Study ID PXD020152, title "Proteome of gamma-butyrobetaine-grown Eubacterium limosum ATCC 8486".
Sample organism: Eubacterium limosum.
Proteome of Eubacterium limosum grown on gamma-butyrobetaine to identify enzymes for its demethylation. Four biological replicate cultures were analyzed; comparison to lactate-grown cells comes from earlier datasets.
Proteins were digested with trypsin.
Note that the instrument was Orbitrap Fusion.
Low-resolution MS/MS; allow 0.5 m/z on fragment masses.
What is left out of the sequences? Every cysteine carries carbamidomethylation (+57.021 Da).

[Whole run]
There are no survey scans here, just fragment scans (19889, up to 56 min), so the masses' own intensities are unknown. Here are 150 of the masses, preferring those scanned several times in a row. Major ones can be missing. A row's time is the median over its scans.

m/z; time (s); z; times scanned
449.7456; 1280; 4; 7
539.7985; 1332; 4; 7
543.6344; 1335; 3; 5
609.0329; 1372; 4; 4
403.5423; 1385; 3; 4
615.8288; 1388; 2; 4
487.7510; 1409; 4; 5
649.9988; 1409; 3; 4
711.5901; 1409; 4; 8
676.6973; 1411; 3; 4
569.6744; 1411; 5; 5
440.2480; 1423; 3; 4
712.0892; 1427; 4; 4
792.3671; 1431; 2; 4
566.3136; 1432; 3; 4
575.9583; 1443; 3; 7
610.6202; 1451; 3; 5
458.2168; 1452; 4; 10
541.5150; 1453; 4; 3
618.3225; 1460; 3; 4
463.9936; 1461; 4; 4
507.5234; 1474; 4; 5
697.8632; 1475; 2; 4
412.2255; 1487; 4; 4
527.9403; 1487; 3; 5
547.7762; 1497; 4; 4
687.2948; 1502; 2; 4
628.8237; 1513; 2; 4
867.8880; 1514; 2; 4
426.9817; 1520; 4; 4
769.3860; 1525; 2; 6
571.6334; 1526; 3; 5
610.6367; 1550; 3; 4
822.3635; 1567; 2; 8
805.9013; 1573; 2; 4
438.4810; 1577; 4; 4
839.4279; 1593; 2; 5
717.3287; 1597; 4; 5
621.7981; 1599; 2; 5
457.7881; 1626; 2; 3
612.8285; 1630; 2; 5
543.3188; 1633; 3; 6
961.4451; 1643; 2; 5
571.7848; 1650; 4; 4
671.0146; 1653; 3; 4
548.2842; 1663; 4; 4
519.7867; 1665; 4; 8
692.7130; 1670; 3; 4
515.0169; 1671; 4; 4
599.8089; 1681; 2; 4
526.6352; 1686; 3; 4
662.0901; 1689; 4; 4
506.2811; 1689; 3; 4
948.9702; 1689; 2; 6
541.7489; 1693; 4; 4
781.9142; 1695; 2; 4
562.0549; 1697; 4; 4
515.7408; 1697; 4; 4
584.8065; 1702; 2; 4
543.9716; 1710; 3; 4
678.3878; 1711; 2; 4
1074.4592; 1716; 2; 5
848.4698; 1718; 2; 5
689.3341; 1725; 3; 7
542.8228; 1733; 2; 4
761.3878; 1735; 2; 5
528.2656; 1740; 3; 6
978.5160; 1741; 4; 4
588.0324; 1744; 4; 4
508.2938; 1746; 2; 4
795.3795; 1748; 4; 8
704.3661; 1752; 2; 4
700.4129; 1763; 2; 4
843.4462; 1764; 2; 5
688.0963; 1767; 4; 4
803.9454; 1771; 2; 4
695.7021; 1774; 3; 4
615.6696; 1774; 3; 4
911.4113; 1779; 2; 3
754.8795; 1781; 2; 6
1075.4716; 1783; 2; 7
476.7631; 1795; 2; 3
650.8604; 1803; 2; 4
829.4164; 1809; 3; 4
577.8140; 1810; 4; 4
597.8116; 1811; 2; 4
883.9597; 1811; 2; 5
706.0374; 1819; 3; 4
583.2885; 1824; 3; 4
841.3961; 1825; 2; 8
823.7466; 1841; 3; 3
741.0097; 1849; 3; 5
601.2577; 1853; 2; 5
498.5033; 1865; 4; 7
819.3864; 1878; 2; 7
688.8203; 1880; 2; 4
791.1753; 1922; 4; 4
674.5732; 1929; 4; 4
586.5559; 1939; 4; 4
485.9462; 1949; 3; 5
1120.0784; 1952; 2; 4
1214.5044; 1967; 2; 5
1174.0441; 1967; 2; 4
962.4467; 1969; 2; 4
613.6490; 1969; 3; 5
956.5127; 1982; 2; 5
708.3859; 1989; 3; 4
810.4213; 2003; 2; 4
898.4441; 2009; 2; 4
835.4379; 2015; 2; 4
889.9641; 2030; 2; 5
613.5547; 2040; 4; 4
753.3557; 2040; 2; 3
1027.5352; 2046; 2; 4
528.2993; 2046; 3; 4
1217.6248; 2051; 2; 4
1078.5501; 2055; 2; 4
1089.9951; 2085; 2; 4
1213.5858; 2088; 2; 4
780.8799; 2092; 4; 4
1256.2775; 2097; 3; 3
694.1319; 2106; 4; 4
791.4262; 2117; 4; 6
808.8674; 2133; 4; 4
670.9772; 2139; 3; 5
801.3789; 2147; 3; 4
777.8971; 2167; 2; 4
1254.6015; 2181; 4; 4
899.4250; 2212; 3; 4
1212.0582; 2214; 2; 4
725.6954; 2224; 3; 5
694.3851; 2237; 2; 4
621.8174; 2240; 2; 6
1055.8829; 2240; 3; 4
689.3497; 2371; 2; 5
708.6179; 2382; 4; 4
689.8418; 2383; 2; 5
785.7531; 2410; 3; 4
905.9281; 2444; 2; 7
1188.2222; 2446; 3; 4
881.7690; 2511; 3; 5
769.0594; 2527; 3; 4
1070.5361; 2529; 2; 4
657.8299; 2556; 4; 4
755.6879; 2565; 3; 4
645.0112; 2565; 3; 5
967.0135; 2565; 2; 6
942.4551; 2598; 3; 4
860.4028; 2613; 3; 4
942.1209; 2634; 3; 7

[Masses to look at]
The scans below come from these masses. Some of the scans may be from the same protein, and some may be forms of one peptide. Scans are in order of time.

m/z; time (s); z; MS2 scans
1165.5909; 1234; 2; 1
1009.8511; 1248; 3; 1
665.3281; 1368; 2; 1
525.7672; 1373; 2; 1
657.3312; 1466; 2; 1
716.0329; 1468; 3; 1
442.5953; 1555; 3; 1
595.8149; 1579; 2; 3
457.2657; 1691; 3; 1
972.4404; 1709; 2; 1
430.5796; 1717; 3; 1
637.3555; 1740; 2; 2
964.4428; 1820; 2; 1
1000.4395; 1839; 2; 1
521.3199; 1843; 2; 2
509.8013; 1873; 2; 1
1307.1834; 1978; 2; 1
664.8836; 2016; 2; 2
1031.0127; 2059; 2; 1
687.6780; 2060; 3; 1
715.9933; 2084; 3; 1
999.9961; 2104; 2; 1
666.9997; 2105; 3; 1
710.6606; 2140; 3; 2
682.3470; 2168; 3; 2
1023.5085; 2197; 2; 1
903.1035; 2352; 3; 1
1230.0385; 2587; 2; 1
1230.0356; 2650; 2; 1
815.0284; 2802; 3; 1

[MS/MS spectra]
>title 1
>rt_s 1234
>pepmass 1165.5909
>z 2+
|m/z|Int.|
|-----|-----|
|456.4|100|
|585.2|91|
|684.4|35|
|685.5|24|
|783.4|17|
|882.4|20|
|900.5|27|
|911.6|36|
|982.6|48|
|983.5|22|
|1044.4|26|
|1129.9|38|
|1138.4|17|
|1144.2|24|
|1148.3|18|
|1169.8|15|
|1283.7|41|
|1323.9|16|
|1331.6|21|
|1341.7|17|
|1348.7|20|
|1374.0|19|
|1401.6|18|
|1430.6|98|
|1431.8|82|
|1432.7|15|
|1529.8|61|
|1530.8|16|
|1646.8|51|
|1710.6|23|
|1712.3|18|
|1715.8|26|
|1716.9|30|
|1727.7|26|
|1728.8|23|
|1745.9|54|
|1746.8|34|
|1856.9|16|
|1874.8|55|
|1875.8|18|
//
Assignment: LEGTVDWVFDGEANIVEPIAR
Confidence in the match: confident, 99%
Also possible: -
Assigned peaks:
  456.4 y4
  1430.6 y13
  585.2 y5
  1431.8 y13 iso1
  1529.8 y14
  1874.8 b17
  1745.9 b16
  1646.8 b15
  982.6 y9
  1283.7 y12
  911.6 y8
  684.4 y6
  1746.8 b16 iso1
  1716.9 y15 iso1
  900.5 b8
  1715.8 y15
  1727.7 b16-H2O
  983.5 y9 iso1
  1331.6 b12-NH3
  1348.7 b12
  882.4 b8-H2O
  1875.8 b17 iso1
  1401.6 b13-H2O
  783.4 b7-H2O
  1530.8 y14 iso1
  1856.9 b17-H2O

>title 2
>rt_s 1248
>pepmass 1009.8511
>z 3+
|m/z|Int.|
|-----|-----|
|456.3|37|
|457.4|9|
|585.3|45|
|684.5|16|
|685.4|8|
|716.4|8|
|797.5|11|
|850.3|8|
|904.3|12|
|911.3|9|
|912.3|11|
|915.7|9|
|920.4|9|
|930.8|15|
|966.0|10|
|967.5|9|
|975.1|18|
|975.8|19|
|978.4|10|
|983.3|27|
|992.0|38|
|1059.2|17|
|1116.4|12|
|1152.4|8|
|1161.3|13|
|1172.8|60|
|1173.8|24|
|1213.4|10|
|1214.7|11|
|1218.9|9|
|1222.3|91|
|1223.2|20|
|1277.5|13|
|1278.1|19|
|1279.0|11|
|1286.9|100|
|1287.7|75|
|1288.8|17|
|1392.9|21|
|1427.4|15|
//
Relative to scan 1, the neutral mass is about 697.36 Da heavier. Recurring here: that scan's y4, y5, y6 and y8.
Assignment: IMMPPKLEGTVDWVFDGEANIVEPIAR
Confidence in the match: probable, 90%
Also possible: -
Assigned peaks:
  1286.9 b23^2
  1222.3 b22^2
  1172.8 b21^2
  585.3 y5
  456.3 y4
  1059.2 b19^2
  684.5 y6
  930.8 b16^2
  1427.4 b26^2
  1116.4 b20^2
  797.5 y7
  966.0 y17^2
  457.4 y4 iso1
  911.3 y8
  685.4 y6 iso1
  850.3 y15-NH3^2

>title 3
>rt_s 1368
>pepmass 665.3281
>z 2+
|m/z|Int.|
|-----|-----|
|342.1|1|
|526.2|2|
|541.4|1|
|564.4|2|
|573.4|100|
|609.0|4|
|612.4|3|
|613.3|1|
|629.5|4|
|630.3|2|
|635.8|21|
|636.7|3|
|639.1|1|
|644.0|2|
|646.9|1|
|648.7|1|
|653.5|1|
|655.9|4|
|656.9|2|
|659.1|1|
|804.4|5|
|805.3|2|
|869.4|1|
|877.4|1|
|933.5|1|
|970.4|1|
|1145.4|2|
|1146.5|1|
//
Assignment: IAPDEPM(ox)VTGQR
Confidence in the match: confident, 99%
Also possible: -
Assigned peaks:
  573.4 y10^2
  804.4 y7
  609.0 y11^2
  564.4 y10-H2O^2
  805.3 y7 iso1

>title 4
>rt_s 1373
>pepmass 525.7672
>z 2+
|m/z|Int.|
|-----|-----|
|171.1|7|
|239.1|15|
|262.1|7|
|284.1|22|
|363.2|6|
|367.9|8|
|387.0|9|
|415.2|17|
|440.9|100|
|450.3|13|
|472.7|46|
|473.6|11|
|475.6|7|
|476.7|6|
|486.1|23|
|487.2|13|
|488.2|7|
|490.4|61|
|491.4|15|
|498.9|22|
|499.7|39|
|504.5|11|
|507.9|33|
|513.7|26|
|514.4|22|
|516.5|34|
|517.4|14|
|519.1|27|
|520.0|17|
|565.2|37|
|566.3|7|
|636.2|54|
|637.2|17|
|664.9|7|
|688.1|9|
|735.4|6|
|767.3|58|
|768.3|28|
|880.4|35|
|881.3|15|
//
Assignment: VAIMADSTSR
Confidence in the match: confident, 99%
Also possible: -
Assigned peaks:
  440.9 y8^2
  767.3 y7
  636.2 y6
  565.2 y5
  880.4 y8
  516.5 precursor-H2O^2
  768.3 y7 iso1
  486.1 b5
  284.1 b3
  637.2 y6 iso1
  415.2 b4
  881.3 y8 iso1
  450.3 y4
  262.1 y2
  566.3 y5 iso1
  171.1 b2
  363.2 y3

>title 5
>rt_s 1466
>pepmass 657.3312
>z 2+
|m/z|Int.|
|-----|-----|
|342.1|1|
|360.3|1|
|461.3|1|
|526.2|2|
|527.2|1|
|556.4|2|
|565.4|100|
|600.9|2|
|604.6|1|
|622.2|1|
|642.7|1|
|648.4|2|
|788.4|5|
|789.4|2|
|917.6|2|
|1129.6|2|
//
Assignment: IAPDEPMVTGQR
Confidence in the match: confident, 99%
Also possible: -
Assigned peaks:
  565.4 y10^2
  788.4 y7
  789.4 y7 iso1
  648.4 precursor-H2O^2
  461.3 y4

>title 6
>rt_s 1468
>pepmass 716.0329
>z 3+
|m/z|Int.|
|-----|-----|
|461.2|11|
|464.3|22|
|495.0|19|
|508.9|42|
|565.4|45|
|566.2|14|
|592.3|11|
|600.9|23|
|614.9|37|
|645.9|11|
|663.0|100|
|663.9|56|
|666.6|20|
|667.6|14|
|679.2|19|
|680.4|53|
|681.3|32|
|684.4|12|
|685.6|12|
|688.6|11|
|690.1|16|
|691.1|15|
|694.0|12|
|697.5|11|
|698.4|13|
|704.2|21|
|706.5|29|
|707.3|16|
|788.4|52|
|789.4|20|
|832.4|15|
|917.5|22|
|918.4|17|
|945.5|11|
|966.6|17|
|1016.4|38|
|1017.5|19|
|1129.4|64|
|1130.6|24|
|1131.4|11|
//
Assignment: GRPYTEKIAPDEPMVTGQR as its M+1 isotope
Confidence in the match: confident, 99%
Also possible: -
Assigned peaks:
  1129.4 y10
  788.4 y7
  565.4 y10^2
  508.9 b9^2
  1016.4 b9
  614.9 b11^2
  1130.6 y10 iso1
  600.9 y11^2
  917.5 y8 or a8
  704.2 b6
  789.4 y7 iso1
  1017.5 b9 iso1
  679.2 b12^2
  966.6 y17^2
  832.4 b7
  945.5 b8
  461.2 y4

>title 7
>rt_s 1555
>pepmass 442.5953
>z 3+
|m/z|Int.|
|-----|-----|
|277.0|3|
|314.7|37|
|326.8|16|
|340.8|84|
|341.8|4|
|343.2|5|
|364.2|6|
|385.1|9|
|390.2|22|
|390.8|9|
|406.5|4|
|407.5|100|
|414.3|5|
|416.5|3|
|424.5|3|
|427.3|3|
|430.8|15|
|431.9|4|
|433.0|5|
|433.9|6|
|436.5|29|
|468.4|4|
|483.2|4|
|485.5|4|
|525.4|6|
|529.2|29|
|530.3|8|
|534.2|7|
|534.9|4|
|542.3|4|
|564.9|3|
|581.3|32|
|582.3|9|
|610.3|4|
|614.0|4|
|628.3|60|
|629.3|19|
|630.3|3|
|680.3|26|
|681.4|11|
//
Assignment: EIDKIVVDAPVK
Confidence in the match: confident, 99%
Also possible: -
Assigned peaks:
  340.8 b6-H2O^2
  628.3 y6
  314.7 y6^2
  581.3 b5-H2O or b11-H2O^2
  529.2 y5
  680.3 b6-H2O
  390.2 b7-H2O^2
  629.3 y6 iso1
  681.4 b6-H2O iso1
  530.3 y5 iso1
  364.2 y7^2
  414.3 y4
  343.2 y3
  542.3 y10^2

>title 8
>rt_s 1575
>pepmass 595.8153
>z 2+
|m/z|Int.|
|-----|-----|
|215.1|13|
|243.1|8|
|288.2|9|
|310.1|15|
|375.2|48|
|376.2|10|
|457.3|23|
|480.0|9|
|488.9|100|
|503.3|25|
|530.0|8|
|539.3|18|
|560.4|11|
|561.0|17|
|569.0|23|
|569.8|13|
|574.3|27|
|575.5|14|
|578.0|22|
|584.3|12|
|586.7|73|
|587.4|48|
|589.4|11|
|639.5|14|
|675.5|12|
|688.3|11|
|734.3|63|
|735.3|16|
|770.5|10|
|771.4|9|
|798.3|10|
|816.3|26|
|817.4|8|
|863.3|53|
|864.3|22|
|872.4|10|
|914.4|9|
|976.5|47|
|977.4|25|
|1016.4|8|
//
Assignment: LTLECAQSIR
Confidence in the match: confident, 99%
Also possible: -
Assigned peaks:
  488.9 y8^2
  586.7 precursor-H2O^2
  734.3 y6
  863.3 y7
  375.2 y3
  976.5 y8
  574.3 y5
  816.3 b7
  503.3 y4
  977.4 y8 iso1
  457.3 b4
  864.3 y7 iso1
  539.3 y9^2
  735.3 y6 iso1
  310.1 b3-H2O
  215.1 b2
  688.3 b6
  798.3 b7-H2O
  376.2 y3 iso1
  288.2 y2
  1016.4 b9
  817.4 b7 iso1
  530.0 y9-H2O^2

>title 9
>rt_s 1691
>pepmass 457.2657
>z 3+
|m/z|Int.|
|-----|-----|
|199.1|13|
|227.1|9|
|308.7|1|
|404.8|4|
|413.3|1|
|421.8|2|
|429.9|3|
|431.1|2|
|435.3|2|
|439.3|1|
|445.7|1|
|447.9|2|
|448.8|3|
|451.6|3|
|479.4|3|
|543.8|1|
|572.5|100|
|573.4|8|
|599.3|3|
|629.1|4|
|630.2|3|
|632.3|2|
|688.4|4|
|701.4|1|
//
Assignment: LIGEVIELRGDR
Confidence in the match: confident, 99%
Also possible: -
Assigned peaks:
  572.5 y10^2
  199.1 a2
  227.1 b2
  629.1 y11^2
  599.3 y5-NH3
  479.4 y8^2
  451.6 precursor-H2O^3
  429.9 y7^2

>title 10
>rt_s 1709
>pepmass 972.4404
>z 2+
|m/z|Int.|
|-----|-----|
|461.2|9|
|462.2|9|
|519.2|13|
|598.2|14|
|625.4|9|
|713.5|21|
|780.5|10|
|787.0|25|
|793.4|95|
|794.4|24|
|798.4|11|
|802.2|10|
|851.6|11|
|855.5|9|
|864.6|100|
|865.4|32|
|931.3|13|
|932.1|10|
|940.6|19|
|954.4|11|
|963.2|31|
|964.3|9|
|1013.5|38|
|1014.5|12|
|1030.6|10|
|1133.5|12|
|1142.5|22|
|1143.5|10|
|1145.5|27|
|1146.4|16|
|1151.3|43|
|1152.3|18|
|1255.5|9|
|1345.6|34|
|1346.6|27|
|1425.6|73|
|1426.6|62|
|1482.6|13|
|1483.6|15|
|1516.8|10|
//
Assignment: LEEM(ox)PGEEGYPAYLSSR
Confidence in the match: confident, 99%
Also possible: -
Assigned peaks:
  793.4 y7
  1425.6 y13
  1426.6 y13 iso1
  1151.3 b10
  1013.5 y9
  963.2 precursor-H2O^2
  787.0 y14^2
  794.4 y7 iso1
  1142.5 y10
  713.5 y13^2
  1152.3 b10 iso1
  1483.6 b13 iso1
  598.2 b5-H2O
  519.2 b4
  931.3 b8
  1482.6 b13
  1014.5 y9 iso1
  1133.5 b10-H2O
  851.6 y15^2
  802.2 b7
  1143.5 y10 iso1
  932.1 b8 iso1
  625.4 y5
  462.2 y4

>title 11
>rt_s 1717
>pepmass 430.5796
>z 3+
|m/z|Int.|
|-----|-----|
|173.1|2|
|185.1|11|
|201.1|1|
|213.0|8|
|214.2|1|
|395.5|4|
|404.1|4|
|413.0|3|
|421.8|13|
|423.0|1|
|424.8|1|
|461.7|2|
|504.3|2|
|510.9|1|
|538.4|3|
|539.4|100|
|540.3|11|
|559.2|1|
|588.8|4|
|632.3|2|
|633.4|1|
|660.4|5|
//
Assignment: LVGVDALGFKDR
Confidence in the match: probable, 90%
Also possible: -
Assigned peaks:
  539.4 y10^2
  185.1 a2 or b4^2
  213.0 b2
  588.8 y11^2
  404.1 y7^2

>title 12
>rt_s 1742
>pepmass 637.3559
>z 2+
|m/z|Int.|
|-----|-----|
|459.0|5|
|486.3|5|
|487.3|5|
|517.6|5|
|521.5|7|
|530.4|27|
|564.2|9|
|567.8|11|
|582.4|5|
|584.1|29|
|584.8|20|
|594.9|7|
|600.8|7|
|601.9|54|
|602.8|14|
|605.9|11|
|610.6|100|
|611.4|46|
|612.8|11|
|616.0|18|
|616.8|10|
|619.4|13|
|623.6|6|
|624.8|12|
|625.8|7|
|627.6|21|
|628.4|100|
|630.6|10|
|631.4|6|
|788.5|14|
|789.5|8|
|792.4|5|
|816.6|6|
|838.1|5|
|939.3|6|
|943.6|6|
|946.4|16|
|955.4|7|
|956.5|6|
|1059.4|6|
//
Assignment: DVLGTGVDVVATK
Confidence in the match: probable, 90%
Also possible: -
Assigned peaks:
  628.4 precursor-H2O^2
  530.4 y11^2
  946.4 y10
  788.5 y8
  789.5 y8 iso1
  955.4 b10
  1059.4 y11
  486.3 b5

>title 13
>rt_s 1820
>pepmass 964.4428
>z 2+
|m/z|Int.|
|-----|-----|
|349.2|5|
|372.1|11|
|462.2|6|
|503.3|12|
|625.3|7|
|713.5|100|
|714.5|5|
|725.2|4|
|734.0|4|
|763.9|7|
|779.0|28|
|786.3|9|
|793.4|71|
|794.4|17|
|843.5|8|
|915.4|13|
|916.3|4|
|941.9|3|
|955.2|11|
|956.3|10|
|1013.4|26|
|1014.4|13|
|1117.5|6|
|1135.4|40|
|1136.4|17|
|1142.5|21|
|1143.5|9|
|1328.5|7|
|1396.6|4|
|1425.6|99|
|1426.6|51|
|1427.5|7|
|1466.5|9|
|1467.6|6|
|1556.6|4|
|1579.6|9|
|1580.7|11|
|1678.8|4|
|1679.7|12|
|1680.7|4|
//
Relative to scan 10, the neutral mass is about 16.00 Da lighter. Shared peaks include that scan's y4, y5, y7, y9, y10, y13 and y13^2. Shifted by that mass: that scan's b4 to 503.3, b7 to 786.3, b8 to 915.4, b10 to 1135.4, b13 to 1466.5.
Assignment: LEEMPGEEGYPAYLSSR
Confidence in the match: confident, 99%
Also possible: -
Assigned peaks:
  713.5 y13^2
  1425.6 y13
  793.4 y7
  1426.6 y13 iso1
  1135.4 b10
  779.0 y14^2
  1013.4 y9
  1142.5 y10
  794.4 y7 iso1
  1136.4 b10 iso1
  915.4 b8
  1014.4 y9 iso1
  503.3 b4
  955.2 precursor-H2O^2
  372.1 b3
  1580.7 b14 iso1
  1579.6 b14
  786.3 b7
  1143.5 y10 iso1
  1466.5 b13
  843.5 y15^2
  625.3 y5
  1328.5 y12
  462.2 y4
  1117.5 b10-H2O
  1467.6 b13 iso1
  349.2 y3
  1556.6 y14
  916.3 b8 iso1

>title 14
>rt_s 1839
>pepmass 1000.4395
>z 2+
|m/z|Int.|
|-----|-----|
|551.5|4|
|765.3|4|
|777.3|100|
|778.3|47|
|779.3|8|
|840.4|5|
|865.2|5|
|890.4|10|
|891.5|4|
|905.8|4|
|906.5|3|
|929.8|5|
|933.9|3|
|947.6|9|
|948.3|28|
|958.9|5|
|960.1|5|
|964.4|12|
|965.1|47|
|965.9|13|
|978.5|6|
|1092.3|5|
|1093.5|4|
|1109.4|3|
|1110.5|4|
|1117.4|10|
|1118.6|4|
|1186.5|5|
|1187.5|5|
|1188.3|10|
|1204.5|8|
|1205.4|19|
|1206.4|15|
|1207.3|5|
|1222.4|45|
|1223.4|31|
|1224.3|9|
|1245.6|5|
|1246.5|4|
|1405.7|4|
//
Assignment: STMCNCGALNIPEFQEK as its M+1 isotope
Confidence in the match: probable, 85%
Also possible: STMCN(deam)CGALNIPEFQEK (unlikely, 15%)
Assigned peaks (best match):
  777.3 y6
  778.3 y6 iso1
  1222.4 b11
  1223.4 b11 iso1
  1205.4 b11-NH3
  1206.4 b11-NH3 iso1
  890.4 y7
  1117.4 y9
  947.6 y16-H2O^2
  1204.5 b11-H2O
  840.4 y14^2
  1245.6 y11
  1092.3 b10-NH3
  865.2 b8-NH3
  891.5 y7 iso1
  1246.5 y11 iso1
  1405.7 y12
  905.8 y15^2
  1093.5 b10-NH3 iso1
  1109.4 b10

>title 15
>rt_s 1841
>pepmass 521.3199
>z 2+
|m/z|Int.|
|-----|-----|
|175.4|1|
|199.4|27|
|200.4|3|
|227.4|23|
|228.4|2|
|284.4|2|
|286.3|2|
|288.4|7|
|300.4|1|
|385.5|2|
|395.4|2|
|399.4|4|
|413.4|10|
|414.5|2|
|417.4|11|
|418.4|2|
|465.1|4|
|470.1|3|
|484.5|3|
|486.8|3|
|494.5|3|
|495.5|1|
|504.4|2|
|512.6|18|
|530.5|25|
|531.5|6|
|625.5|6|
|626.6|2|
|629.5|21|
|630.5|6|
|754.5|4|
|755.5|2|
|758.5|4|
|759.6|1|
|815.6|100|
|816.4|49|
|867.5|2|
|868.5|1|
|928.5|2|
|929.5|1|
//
Assignment: LIGEVIELR
Confidence in the match: confident, 99%
Also possible: -
Assigned peaks:
  815.6 y7
  816.4 y7 iso1
  199.4 a2
  530.5 y4
  227.4 b2
  629.5 y5
  417.4 y3
  413.4 b4
  288.4 y2
  630.5 y5 iso1
  625.5 b6
  531.5 y4 iso1
  754.5 b7
  465.1 y8^2
  758.5 y6
  494.5 b5-H2O
  484.5 a5
  284.4 b3
  928.5 y8
  626.6 b6 iso1
  867.5 b8
  418.4 y3 iso1
  755.5 b7 iso1
  414.5 b4 iso1
  759.6 y6 iso1
  495.5 b5-H2O iso1
  868.5 b8 iso1
  929.5 y8 iso1

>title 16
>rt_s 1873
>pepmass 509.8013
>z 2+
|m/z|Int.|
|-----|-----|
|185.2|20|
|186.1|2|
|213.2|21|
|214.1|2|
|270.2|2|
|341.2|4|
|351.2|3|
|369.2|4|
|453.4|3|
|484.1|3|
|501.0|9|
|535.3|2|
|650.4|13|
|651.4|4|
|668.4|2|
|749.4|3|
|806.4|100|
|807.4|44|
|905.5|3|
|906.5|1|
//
Assignment: LVGVDALGFK
Confidence in the match: confident, 99%
Also possible: -
Assigned peaks:
  806.4 y8
  807.4 y8 iso1
  213.2 b2
  185.2 a2
  650.4 y6
  501.0 precursor-H2O^2
  341.2 a4
  369.2 b4
  749.4 y7
  905.5 y9
  453.4 y9^2
  484.1 b5
  270.2 b3
  535.3 y5
  668.4 b7
  906.5 y9 iso1

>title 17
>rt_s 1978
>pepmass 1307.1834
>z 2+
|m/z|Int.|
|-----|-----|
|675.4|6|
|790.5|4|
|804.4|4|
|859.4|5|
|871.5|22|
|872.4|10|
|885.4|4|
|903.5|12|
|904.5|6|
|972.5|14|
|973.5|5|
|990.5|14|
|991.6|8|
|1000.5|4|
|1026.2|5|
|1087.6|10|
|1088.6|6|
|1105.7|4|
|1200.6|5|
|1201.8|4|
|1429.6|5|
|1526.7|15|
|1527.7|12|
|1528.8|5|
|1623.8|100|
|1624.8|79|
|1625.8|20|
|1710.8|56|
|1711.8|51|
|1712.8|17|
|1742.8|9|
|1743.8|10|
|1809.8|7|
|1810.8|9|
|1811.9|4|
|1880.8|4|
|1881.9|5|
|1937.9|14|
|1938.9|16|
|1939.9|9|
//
Assignment: YGAISAIGAVSPPGGDISEPVSQATLR
Confidence in the match: confident, 99%
Also possible: -
Assigned peaks:
  1623.8 y16
  1624.8 y16 iso1
  1710.8 y17
  1711.8 y17 iso1
  871.5 y8
  1526.7 y15 or b17
  990.5 b11
  1937.9 y20
  972.5 b11-H2O
  903.5 b10
  872.4 y8 iso1
  1743.8 b19 iso1
  1087.6 y10 or b12
  1742.8 b19
  1810.8 y18 iso1
  991.6 b11 iso1
  1809.8 y18
  675.4 y6
  904.5 b10 iso1
  1200.6 y11
  1881.9 y19 iso1
  1429.6 y14
  1026.2 y21^2
  885.4 b10-H2O
  1880.8 y19
  1000.5 y9
  1201.8 y11 iso1
  804.4 b9

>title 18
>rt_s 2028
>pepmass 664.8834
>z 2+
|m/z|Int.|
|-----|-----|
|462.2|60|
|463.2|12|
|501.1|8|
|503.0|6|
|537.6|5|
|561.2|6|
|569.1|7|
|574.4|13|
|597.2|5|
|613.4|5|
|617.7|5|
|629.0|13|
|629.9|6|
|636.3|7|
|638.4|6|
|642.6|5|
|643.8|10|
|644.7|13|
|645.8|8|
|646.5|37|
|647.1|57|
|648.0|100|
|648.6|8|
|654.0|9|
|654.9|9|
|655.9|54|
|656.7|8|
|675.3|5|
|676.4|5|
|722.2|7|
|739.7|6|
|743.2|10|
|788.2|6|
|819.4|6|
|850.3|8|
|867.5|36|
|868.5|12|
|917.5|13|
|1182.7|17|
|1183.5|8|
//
Assignment: GVAALELNVPFAK
Confidence in the match: confident, 99%
Also possible: -
Assigned peaks:
  462.2 y4
  655.9 precursor-H2O^2
  867.5 b9
  1182.7 b12
  917.5 y8
  463.2 y4 iso1
  868.5 b9 iso1
  1183.5 b12 iso1
  561.2 y5
  675.3 y6

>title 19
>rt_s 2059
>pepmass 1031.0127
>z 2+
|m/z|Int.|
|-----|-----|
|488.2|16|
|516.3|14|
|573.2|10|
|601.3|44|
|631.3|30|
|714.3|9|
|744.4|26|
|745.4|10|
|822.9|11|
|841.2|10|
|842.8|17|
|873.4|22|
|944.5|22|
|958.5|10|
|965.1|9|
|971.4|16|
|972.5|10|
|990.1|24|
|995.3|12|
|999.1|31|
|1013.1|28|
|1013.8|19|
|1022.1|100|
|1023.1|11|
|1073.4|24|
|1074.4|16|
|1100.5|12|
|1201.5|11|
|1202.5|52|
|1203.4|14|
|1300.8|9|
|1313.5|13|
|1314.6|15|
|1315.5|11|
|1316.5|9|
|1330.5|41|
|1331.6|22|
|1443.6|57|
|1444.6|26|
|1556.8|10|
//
Assignment: QTM(ox)QILQEEAELDEIVR
Confidence in the match: confident, 99%
Also possible: -
Assigned peaks:
  1022.1 precursor-H2O^2
  1443.6 y12
  1202.5 y10
  601.3 b5-NH3
  1330.5 y11
  631.3 y5
  1444.6 y12 iso1
  744.4 y6
  1073.4 y9
  944.5 y8
  1331.6 y11 iso1
  873.4 y7
  971.4 b8-NH3
  488.2 b4-NH3
  1074.4 y9 iso1
  1203.4 y10 iso1
  516.3 y4
  1313.5 y11-NH3
  1100.5 b9-NH3
  745.4 y6 iso1
  1556.8 y13
  972.5 b8-NH3 iso1
  714.3 b6-NH3

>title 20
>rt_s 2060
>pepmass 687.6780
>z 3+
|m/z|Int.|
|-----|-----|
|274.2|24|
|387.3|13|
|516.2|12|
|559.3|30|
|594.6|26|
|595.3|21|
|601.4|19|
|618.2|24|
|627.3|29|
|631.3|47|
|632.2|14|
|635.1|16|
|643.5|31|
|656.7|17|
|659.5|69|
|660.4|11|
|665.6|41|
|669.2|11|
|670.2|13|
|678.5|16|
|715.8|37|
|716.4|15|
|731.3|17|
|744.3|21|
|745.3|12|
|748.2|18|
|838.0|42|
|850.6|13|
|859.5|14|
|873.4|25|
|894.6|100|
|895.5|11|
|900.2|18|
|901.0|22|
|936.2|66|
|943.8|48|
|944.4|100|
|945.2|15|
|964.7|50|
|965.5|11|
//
Same neutral mass as scan 19, in a different charge state and at about the same time. The peaks in common include that scan's y4, y5, y6, y7 and y8.
Assignment: QTM(ox)QILQEEAELDEIVR
Confidence in the match: confident, 99%
Also possible: -
Assigned peaks:
  894.6 b15^2
  944.4 y8
  659.5 b11^2
  943.8 b16^2
  631.3 y5
  838.0 b14^2
  665.6 y11^2
  715.8 b12^2
  559.3 b9^2
  594.6 b10^2
  873.4 y7
  274.2 y2
  618.2 b5
  744.3 y6
  731.3 b6
  632.2 y5 iso1
  859.5 b7
  387.3 y3
  516.2 y4
  745.3 y6 iso1

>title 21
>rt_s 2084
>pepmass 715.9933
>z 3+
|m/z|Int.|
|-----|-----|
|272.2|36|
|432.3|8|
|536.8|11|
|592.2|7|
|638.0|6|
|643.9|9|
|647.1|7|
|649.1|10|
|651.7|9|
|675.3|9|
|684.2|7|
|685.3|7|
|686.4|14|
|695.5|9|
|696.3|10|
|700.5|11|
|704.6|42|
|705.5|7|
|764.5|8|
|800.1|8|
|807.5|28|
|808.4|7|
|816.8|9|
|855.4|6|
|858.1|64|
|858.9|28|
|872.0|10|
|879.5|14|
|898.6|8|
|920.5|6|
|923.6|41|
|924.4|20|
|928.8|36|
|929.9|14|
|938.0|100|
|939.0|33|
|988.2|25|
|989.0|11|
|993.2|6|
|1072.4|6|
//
Assignment: GNEMTDVLM(ox)EFPELHDPR
Confidence in the match: probable, 85%
Also possible: -
Assigned peaks:
  938.0 b16^2
  858.1 y14^2
  923.6 y15^2
  928.8 b16-H2O^2
  272.2 y2
  807.5 y13^2
  988.2 y16^2
  700.5 y11^2
  643.9 y10^2

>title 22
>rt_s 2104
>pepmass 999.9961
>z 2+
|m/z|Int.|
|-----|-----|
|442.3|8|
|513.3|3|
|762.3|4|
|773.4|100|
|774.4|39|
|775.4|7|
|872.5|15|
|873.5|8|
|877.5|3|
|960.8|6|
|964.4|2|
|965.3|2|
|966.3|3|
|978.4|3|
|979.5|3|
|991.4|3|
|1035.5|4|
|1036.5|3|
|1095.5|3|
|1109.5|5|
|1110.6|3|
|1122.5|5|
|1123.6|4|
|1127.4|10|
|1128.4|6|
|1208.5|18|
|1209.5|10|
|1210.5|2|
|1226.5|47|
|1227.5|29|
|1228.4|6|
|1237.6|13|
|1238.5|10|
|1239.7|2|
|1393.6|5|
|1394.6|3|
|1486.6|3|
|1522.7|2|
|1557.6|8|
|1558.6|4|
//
Assignment: LSFEEGVDSYVPYAGPLR
Confidence in the match: confident, 99%
Also possible: -
Assigned peaks:
  773.4 y7
  1226.5 b11
  774.4 y7 iso1
  1227.5 b11 iso1
  1208.5 b11-H2O
  872.5 y8
  1237.6 y11
  1209.5 b11-H2O iso1
  1127.4 b10
  1238.5 y11 iso1
  1557.6 b14
  442.3 y4
  873.5 y8 iso1
  1128.4 b10 iso1
  1109.5 b10-H2O
  1393.6 y13
  1122.5 y10
  1035.5 y9
  1558.6 b14 iso1
  762.3 b7
  1123.6 y10 iso1
  513.3 y5
  1394.6 y13 iso1
  1036.5 y9 iso1
  877.5 b8
  1486.6 b13
  1110.6 b10-H2O iso1
  964.4 b9
  1522.7 y14

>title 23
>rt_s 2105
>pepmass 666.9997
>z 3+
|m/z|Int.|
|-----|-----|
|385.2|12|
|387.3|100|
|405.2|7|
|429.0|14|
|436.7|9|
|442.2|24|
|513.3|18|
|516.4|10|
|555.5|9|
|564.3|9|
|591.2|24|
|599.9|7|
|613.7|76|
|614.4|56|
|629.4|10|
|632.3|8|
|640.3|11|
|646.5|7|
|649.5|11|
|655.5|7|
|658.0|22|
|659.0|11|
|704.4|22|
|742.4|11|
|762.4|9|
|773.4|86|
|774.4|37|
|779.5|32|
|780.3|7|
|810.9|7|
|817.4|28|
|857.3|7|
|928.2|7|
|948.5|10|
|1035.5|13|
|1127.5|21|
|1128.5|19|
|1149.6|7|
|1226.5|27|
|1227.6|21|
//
The same neutral mass as scan 22, in a different charge state and at about the same time. Recurring here: scan 22's b10, b11, y4, y5, y7 and y9.
Assignment: LSFEEGVDSYVPYAGPLR
Confidence in the match: probable, 90%
Also possible: -
Assigned peaks:
  387.3 y7^2
  773.4 y7
  613.7 b11^2
  774.4 y7 iso1
  779.5 b14^2
  817.4 y15-H2O^2
  1226.5 b11
  442.2 y4
  1227.6 b11 iso1
  1127.5 b10
  513.3 y5
  1035.5 y9
  385.2 y3
  555.5 b10-H2O^2
  436.7 y8^2
  564.3 b10^2

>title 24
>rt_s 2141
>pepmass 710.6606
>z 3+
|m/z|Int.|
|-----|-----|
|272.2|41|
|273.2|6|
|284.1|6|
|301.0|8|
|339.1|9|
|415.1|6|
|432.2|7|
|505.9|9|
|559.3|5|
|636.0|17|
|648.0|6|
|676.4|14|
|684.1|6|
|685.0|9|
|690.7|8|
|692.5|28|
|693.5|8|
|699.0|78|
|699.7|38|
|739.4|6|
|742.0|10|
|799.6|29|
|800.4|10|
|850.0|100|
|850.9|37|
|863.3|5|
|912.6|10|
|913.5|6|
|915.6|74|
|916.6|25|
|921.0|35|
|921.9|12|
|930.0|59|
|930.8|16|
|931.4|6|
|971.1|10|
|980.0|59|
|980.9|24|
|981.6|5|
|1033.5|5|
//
Against scan 21, the neutral mass is about 16.00 Da lighter. Shared peaks include that scan's y2. Moved by the same mass, divided by the ion's charge: scan 21's b16^2 to 930.0, y10^2 to 636.0, y11^2 to 692.5, y13^2 to 799.6, y14^2 to 850.0.
Assignment: GNEMTDVLMEFPELHDPR
Confidence in the match: confident, 99%
Also possible: -
Assigned peaks:
  850.0 y14^2
  915.6 y15^2
  980.0 y16^2
  930.0 b16^2
  272.2 y2
  921.0 b16-H2O^2
  799.6 y13^2
  692.5 y11^2
  636.0 y10^2
  971.1 y16-H2O^2
  742.0 y12^2
  505.9 y8^2
  301.0 b3
  432.2 b4
  415.1 b4-NH3
  284.1 b3-NH3

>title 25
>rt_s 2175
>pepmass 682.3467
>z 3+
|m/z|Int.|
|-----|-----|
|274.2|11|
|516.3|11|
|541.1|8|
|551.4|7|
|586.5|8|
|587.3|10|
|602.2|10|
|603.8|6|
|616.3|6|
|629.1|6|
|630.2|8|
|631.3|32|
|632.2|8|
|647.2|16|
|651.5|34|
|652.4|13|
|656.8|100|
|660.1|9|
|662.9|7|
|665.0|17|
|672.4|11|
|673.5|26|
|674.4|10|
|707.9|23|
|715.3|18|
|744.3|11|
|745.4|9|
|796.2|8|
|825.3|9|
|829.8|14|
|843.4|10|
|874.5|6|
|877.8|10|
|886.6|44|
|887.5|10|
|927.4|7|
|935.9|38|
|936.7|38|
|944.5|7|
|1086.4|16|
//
Against scan 19, this peptide measures about 15.99 Da lighter. The peaks in common include scan 19's y4, y5, y6 and y8.
Assignment: QTMQILQEEAELDEIVR
Confidence in the match: confident, 99%
Also possible: -
Assigned peaks:
  656.8 y11-H2O^2
  886.6 b15^2
  935.9 b16^2
  651.5 b11^2
  631.3 y5
  707.9 b12^2
  715.3 b6
  829.8 b14^2
  274.2 y2
  744.3 y6
  516.3 y4
  602.2 b5
  843.4 b7
  825.3 b7-H2O
  632.2 y5 iso1
  944.5 y8
  551.4 b9^2

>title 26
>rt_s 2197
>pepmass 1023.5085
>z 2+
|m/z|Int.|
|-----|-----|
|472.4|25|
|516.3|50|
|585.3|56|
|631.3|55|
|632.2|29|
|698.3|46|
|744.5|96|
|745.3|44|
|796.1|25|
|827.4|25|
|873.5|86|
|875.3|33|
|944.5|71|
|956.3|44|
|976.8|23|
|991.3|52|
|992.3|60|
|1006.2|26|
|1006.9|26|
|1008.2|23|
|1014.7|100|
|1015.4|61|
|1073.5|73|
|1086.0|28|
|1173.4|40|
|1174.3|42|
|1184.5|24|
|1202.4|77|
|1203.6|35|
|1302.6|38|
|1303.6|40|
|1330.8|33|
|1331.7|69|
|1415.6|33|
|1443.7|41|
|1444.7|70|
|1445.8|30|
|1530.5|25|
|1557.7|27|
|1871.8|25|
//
Compared with scan 25, this peptide measures about 0.98 Da heavier. Recurring here: scan 25's y4, y5, y6 and y8.
Assignment: QTMQILQ(deam)EEAELDEIVR
Confidence in the match: probable, 85%
Also possible: Q(deam)TMQILQEEAELDEIVR (unlikely, 5%)
Assigned peaks (best match):
  1014.7 precursor-H2O^2
  744.5 y6
  873.5 y7
  1202.4 y10
  1073.5 y9
  944.5 y8
  1444.7 y12
  1331.7 y11
  585.3 b5-NH3
  631.3 y5
  516.3 y4
  698.3 b6-NH3
  1173.4 b10
  1302.6 b11
  1203.6 y10 iso1
  1415.6 b12
  1445.8 y12 iso1
  632.2 y5 iso1
  1557.7 y13
  827.4 b7-NH3
  1871.8 b16
  1530.5 b13
  1184.5 y10-H2O

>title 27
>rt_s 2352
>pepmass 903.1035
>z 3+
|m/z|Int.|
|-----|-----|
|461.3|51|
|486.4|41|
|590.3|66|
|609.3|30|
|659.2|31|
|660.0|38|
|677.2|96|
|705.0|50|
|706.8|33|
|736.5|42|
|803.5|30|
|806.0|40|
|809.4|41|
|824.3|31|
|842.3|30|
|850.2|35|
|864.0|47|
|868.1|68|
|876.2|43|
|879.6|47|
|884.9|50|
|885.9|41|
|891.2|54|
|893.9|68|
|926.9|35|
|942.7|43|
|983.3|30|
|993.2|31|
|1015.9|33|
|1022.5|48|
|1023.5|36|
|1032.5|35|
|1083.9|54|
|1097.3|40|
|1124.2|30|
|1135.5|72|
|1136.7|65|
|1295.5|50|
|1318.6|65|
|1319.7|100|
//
Assignment: VPALVEAGADVLCIDSSEGFSEWQK
Confidence in the match: probable, 90%
Also possible: -
Assigned peaks:
  677.2 y5
  1135.5 b12
  590.3 y4
  1136.7 b12 iso1
  461.3 y3
  1295.5 b13
  705.0 b14^2
  1022.5 b11
  942.7 b19^2
  1097.3 y9
  806.0 b16^2
  1023.5 b11 iso1
  706.8 y12^2
  1015.9 b20^2
  824.3 y6
  1124.2 b22^2
  609.3 b6

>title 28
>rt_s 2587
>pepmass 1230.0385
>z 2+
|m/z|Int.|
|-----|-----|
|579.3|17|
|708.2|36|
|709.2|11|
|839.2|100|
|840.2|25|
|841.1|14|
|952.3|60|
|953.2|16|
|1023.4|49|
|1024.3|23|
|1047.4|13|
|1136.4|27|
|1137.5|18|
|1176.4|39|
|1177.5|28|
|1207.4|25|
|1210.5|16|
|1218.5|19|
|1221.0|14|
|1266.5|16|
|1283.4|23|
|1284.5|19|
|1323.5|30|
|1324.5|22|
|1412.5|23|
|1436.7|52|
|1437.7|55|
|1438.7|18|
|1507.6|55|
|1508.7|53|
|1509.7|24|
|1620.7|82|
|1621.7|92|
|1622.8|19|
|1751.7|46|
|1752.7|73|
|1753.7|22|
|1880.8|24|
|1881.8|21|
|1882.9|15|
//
Assignment: FPAIAAEM(ox)EAEFLALMEGSGDDE
Confidence in the match: probable, 90%
Also possible: -
Assigned peaks:
  839.2 y8
  1621.7 b15 iso1
  1620.7 b15
  952.3 y9
  1437.7 b13 iso1
  1507.6 b14
  1508.7 b14 iso1
  1436.7 b13
  1023.4 y10
  1751.7 b16
  1176.4 b11
  708.2 y7
  1323.5 b12
  1177.5 b11 iso1
  1136.4 y11
  840.2 y8 iso1
  1880.8 b17
  1412.5 y13
  1024.3 y10 iso1
  1283.4 y12
  1324.5 b12 iso1
  1881.8 b17 iso1
  1284.5 y12 iso1
  1137.5 y11 iso1
  579.3 y6
  953.2 y9 iso1
  1221.0 precursor-H2O^2
  1047.4 b10
  709.2 y7 iso1

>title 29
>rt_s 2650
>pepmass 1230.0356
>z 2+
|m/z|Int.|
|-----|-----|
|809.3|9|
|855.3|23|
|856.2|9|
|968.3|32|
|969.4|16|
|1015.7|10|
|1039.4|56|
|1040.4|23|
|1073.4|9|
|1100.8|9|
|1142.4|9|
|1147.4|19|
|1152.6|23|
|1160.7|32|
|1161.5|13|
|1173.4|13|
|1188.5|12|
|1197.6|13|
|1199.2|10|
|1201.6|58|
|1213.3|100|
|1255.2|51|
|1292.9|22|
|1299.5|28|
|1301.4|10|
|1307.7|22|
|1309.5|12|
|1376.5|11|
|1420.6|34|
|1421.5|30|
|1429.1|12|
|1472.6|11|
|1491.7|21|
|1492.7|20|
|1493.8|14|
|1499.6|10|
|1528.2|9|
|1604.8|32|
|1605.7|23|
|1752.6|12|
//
Assignment: FPAIAAEMEAEFLALM(ox)EGSGDDE
Confidence in the match: probable, 90%
Also possible: -
Assigned peaks:
  1039.4 y10
  1420.6 b13
  1604.8 b15
  1160.7 b11
  968.3 y9
  1421.5 b13 iso1
  1299.5 y12
  855.3 y8
  1605.7 b15 iso1
  1040.4 y10 iso1
  1152.6 y11
  1307.7 b12
  1491.7 b14
  1492.7 b14 iso1
  969.4 y9 iso1
  1161.5 b11 iso1
  1499.6 y14
  1142.4 b11-H2O
  856.2 y8 iso1

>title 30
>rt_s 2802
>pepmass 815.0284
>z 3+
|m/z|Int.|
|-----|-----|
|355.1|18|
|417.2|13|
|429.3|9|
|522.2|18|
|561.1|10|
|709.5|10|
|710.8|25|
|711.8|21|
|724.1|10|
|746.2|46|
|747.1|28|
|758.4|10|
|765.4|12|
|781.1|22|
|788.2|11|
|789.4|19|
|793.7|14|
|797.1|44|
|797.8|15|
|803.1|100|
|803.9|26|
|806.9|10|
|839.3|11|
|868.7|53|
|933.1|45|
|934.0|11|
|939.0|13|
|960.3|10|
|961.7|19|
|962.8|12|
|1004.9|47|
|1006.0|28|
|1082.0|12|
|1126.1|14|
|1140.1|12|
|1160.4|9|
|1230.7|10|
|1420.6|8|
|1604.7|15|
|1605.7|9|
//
Compared with scan 29, this peptide measures about 15.99 Da lighter. Recurring here: scan 29's b11, b13 and b15. Shifted by that mass: scan 29's y8 to 839.3.
Assignment: FPAIAAEMEAEFLALMEGSGDDE
Confidence in the match: probable, 90%
Also possible: -
Assigned peaks:
  803.1 b15^2
  868.7 b16^2
  1004.9 b19^2
  746.2 b14^2
  933.1 b17^2
  710.8 b13^2
  961.7 b18^2
  522.2 y5
  1604.7 b15
  417.2 y4-H2O
  1082.0 b21-H2O^2
  839.3 y8
  960.3 b9
  561.1 y6-H2O
  1605.7 b15 iso1
  429.3 b4
  1160.4 b11
  1420.6 b13

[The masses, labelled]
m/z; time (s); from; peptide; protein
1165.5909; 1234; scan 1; LEGTVDWVFDGEANIVEPIAR; atpA
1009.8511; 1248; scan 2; IMMPPKLEGTVDWVFDGEANIVEPIAR; atpA
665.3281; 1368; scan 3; IAPDEPM(ox)VTGQR; atpA
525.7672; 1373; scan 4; VAIMADSTSR; atpA
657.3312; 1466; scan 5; IAPDEPMVTGQR; atpA
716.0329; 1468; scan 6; GRPYTEKIAPDEPMVTGQR as its M+1 isotope; atpA
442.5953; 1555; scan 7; EIDKIVVDAPVK; DUF1667 domain-containing protein (A0A0U3FDK3)
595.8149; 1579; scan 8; LTLECAQSIR; atpA
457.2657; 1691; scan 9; LIGEVIELRGDR; atpA
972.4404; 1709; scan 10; LEEM(ox)PGEEGYPAYLSSR; atpA
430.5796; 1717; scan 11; LVGVDALGFKDR; atpA
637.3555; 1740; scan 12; DVLGTGVDVVATK; DUF1667 domain-containing protein (A0A0U3FDK3)
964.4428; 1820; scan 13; LEEMPGEEGYPAYLSSR; atpA
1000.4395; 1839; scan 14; STMCNCGALNIPEFQEK as its M+1 isotope; IMP dehydrogenase (A0ABT5URZ0)
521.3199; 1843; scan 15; LIGEVIELR; atpA
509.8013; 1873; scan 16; LVGVDALGFK; atpA
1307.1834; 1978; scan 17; YGAISAIGAVSPPGGDISEPVSQATLR; atpA
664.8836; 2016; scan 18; GVAALELNVPFAK; atpA
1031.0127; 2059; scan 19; QTM(ox)QILQEEAELDEIVR; atpA
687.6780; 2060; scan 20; QTM(ox)QILQEEAELDEIVR; atpA
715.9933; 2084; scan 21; GNEMTDVLM(ox)EFPELHDPR; atpA
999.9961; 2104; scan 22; LSFEEGVDSYVPYAGPLR; IMP dehydrogenase (A0ABT5URZ0)
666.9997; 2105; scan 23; LSFEEGVDSYVPYAGPLR; IMP dehydrogenase (A0ABT5URZ0)
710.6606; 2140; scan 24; GNEMTDVLMEFPELHDPR; atpA
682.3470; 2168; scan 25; QTMQILQEEAELDEIVR; atpA
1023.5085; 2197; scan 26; QTMQILQ(deam)EEAELDEIVR (site uncertain); atpA
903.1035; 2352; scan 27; VPALVEAGADVLCIDSSEGFSEWQK; IMP dehydrogenase (A0ABT5URZ0)
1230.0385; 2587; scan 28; FPAIAAEM(ox)EAEFLALMEGSGDDE; atpA
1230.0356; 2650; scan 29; FPAIAAEMEAEFLALM(ox)EGSGDDE; atpA
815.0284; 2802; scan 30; FPAIAAEMEAEFLALMEGSGDDE; atpA

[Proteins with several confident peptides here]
- Scans 1, 2, 3, 4, 5, 6, 8, 9, 10, 11, 13, 15, 16, 17, 18, 19, 20, 21, 24, 25, 26, 28, 29 and 30: 16 peptides of V-type ATP synthase alpha chain (atpA, A0AAC9W591). These scans cover residues 36-47, 149-175, 197-215, 264-281, 325-334, 346-362, 382-408, 460-498, 533-545 and 570-592 of its 592 residues.
- Scans 7 and 12: 2 peptides of DUF1667 domain-containing protein (B2M23_13980, A0A0U3FDK3). These scans cover residues 83-94 and 102-114 of its 119 residues.
- Scans 14, 22, 23 and 27: 3 peptides of IMP dehydrogenase (PTZ04_15800, A0ABT5URZ0). These scans cover residues 247-271, 427-444 and 456-472 of its 502 residues.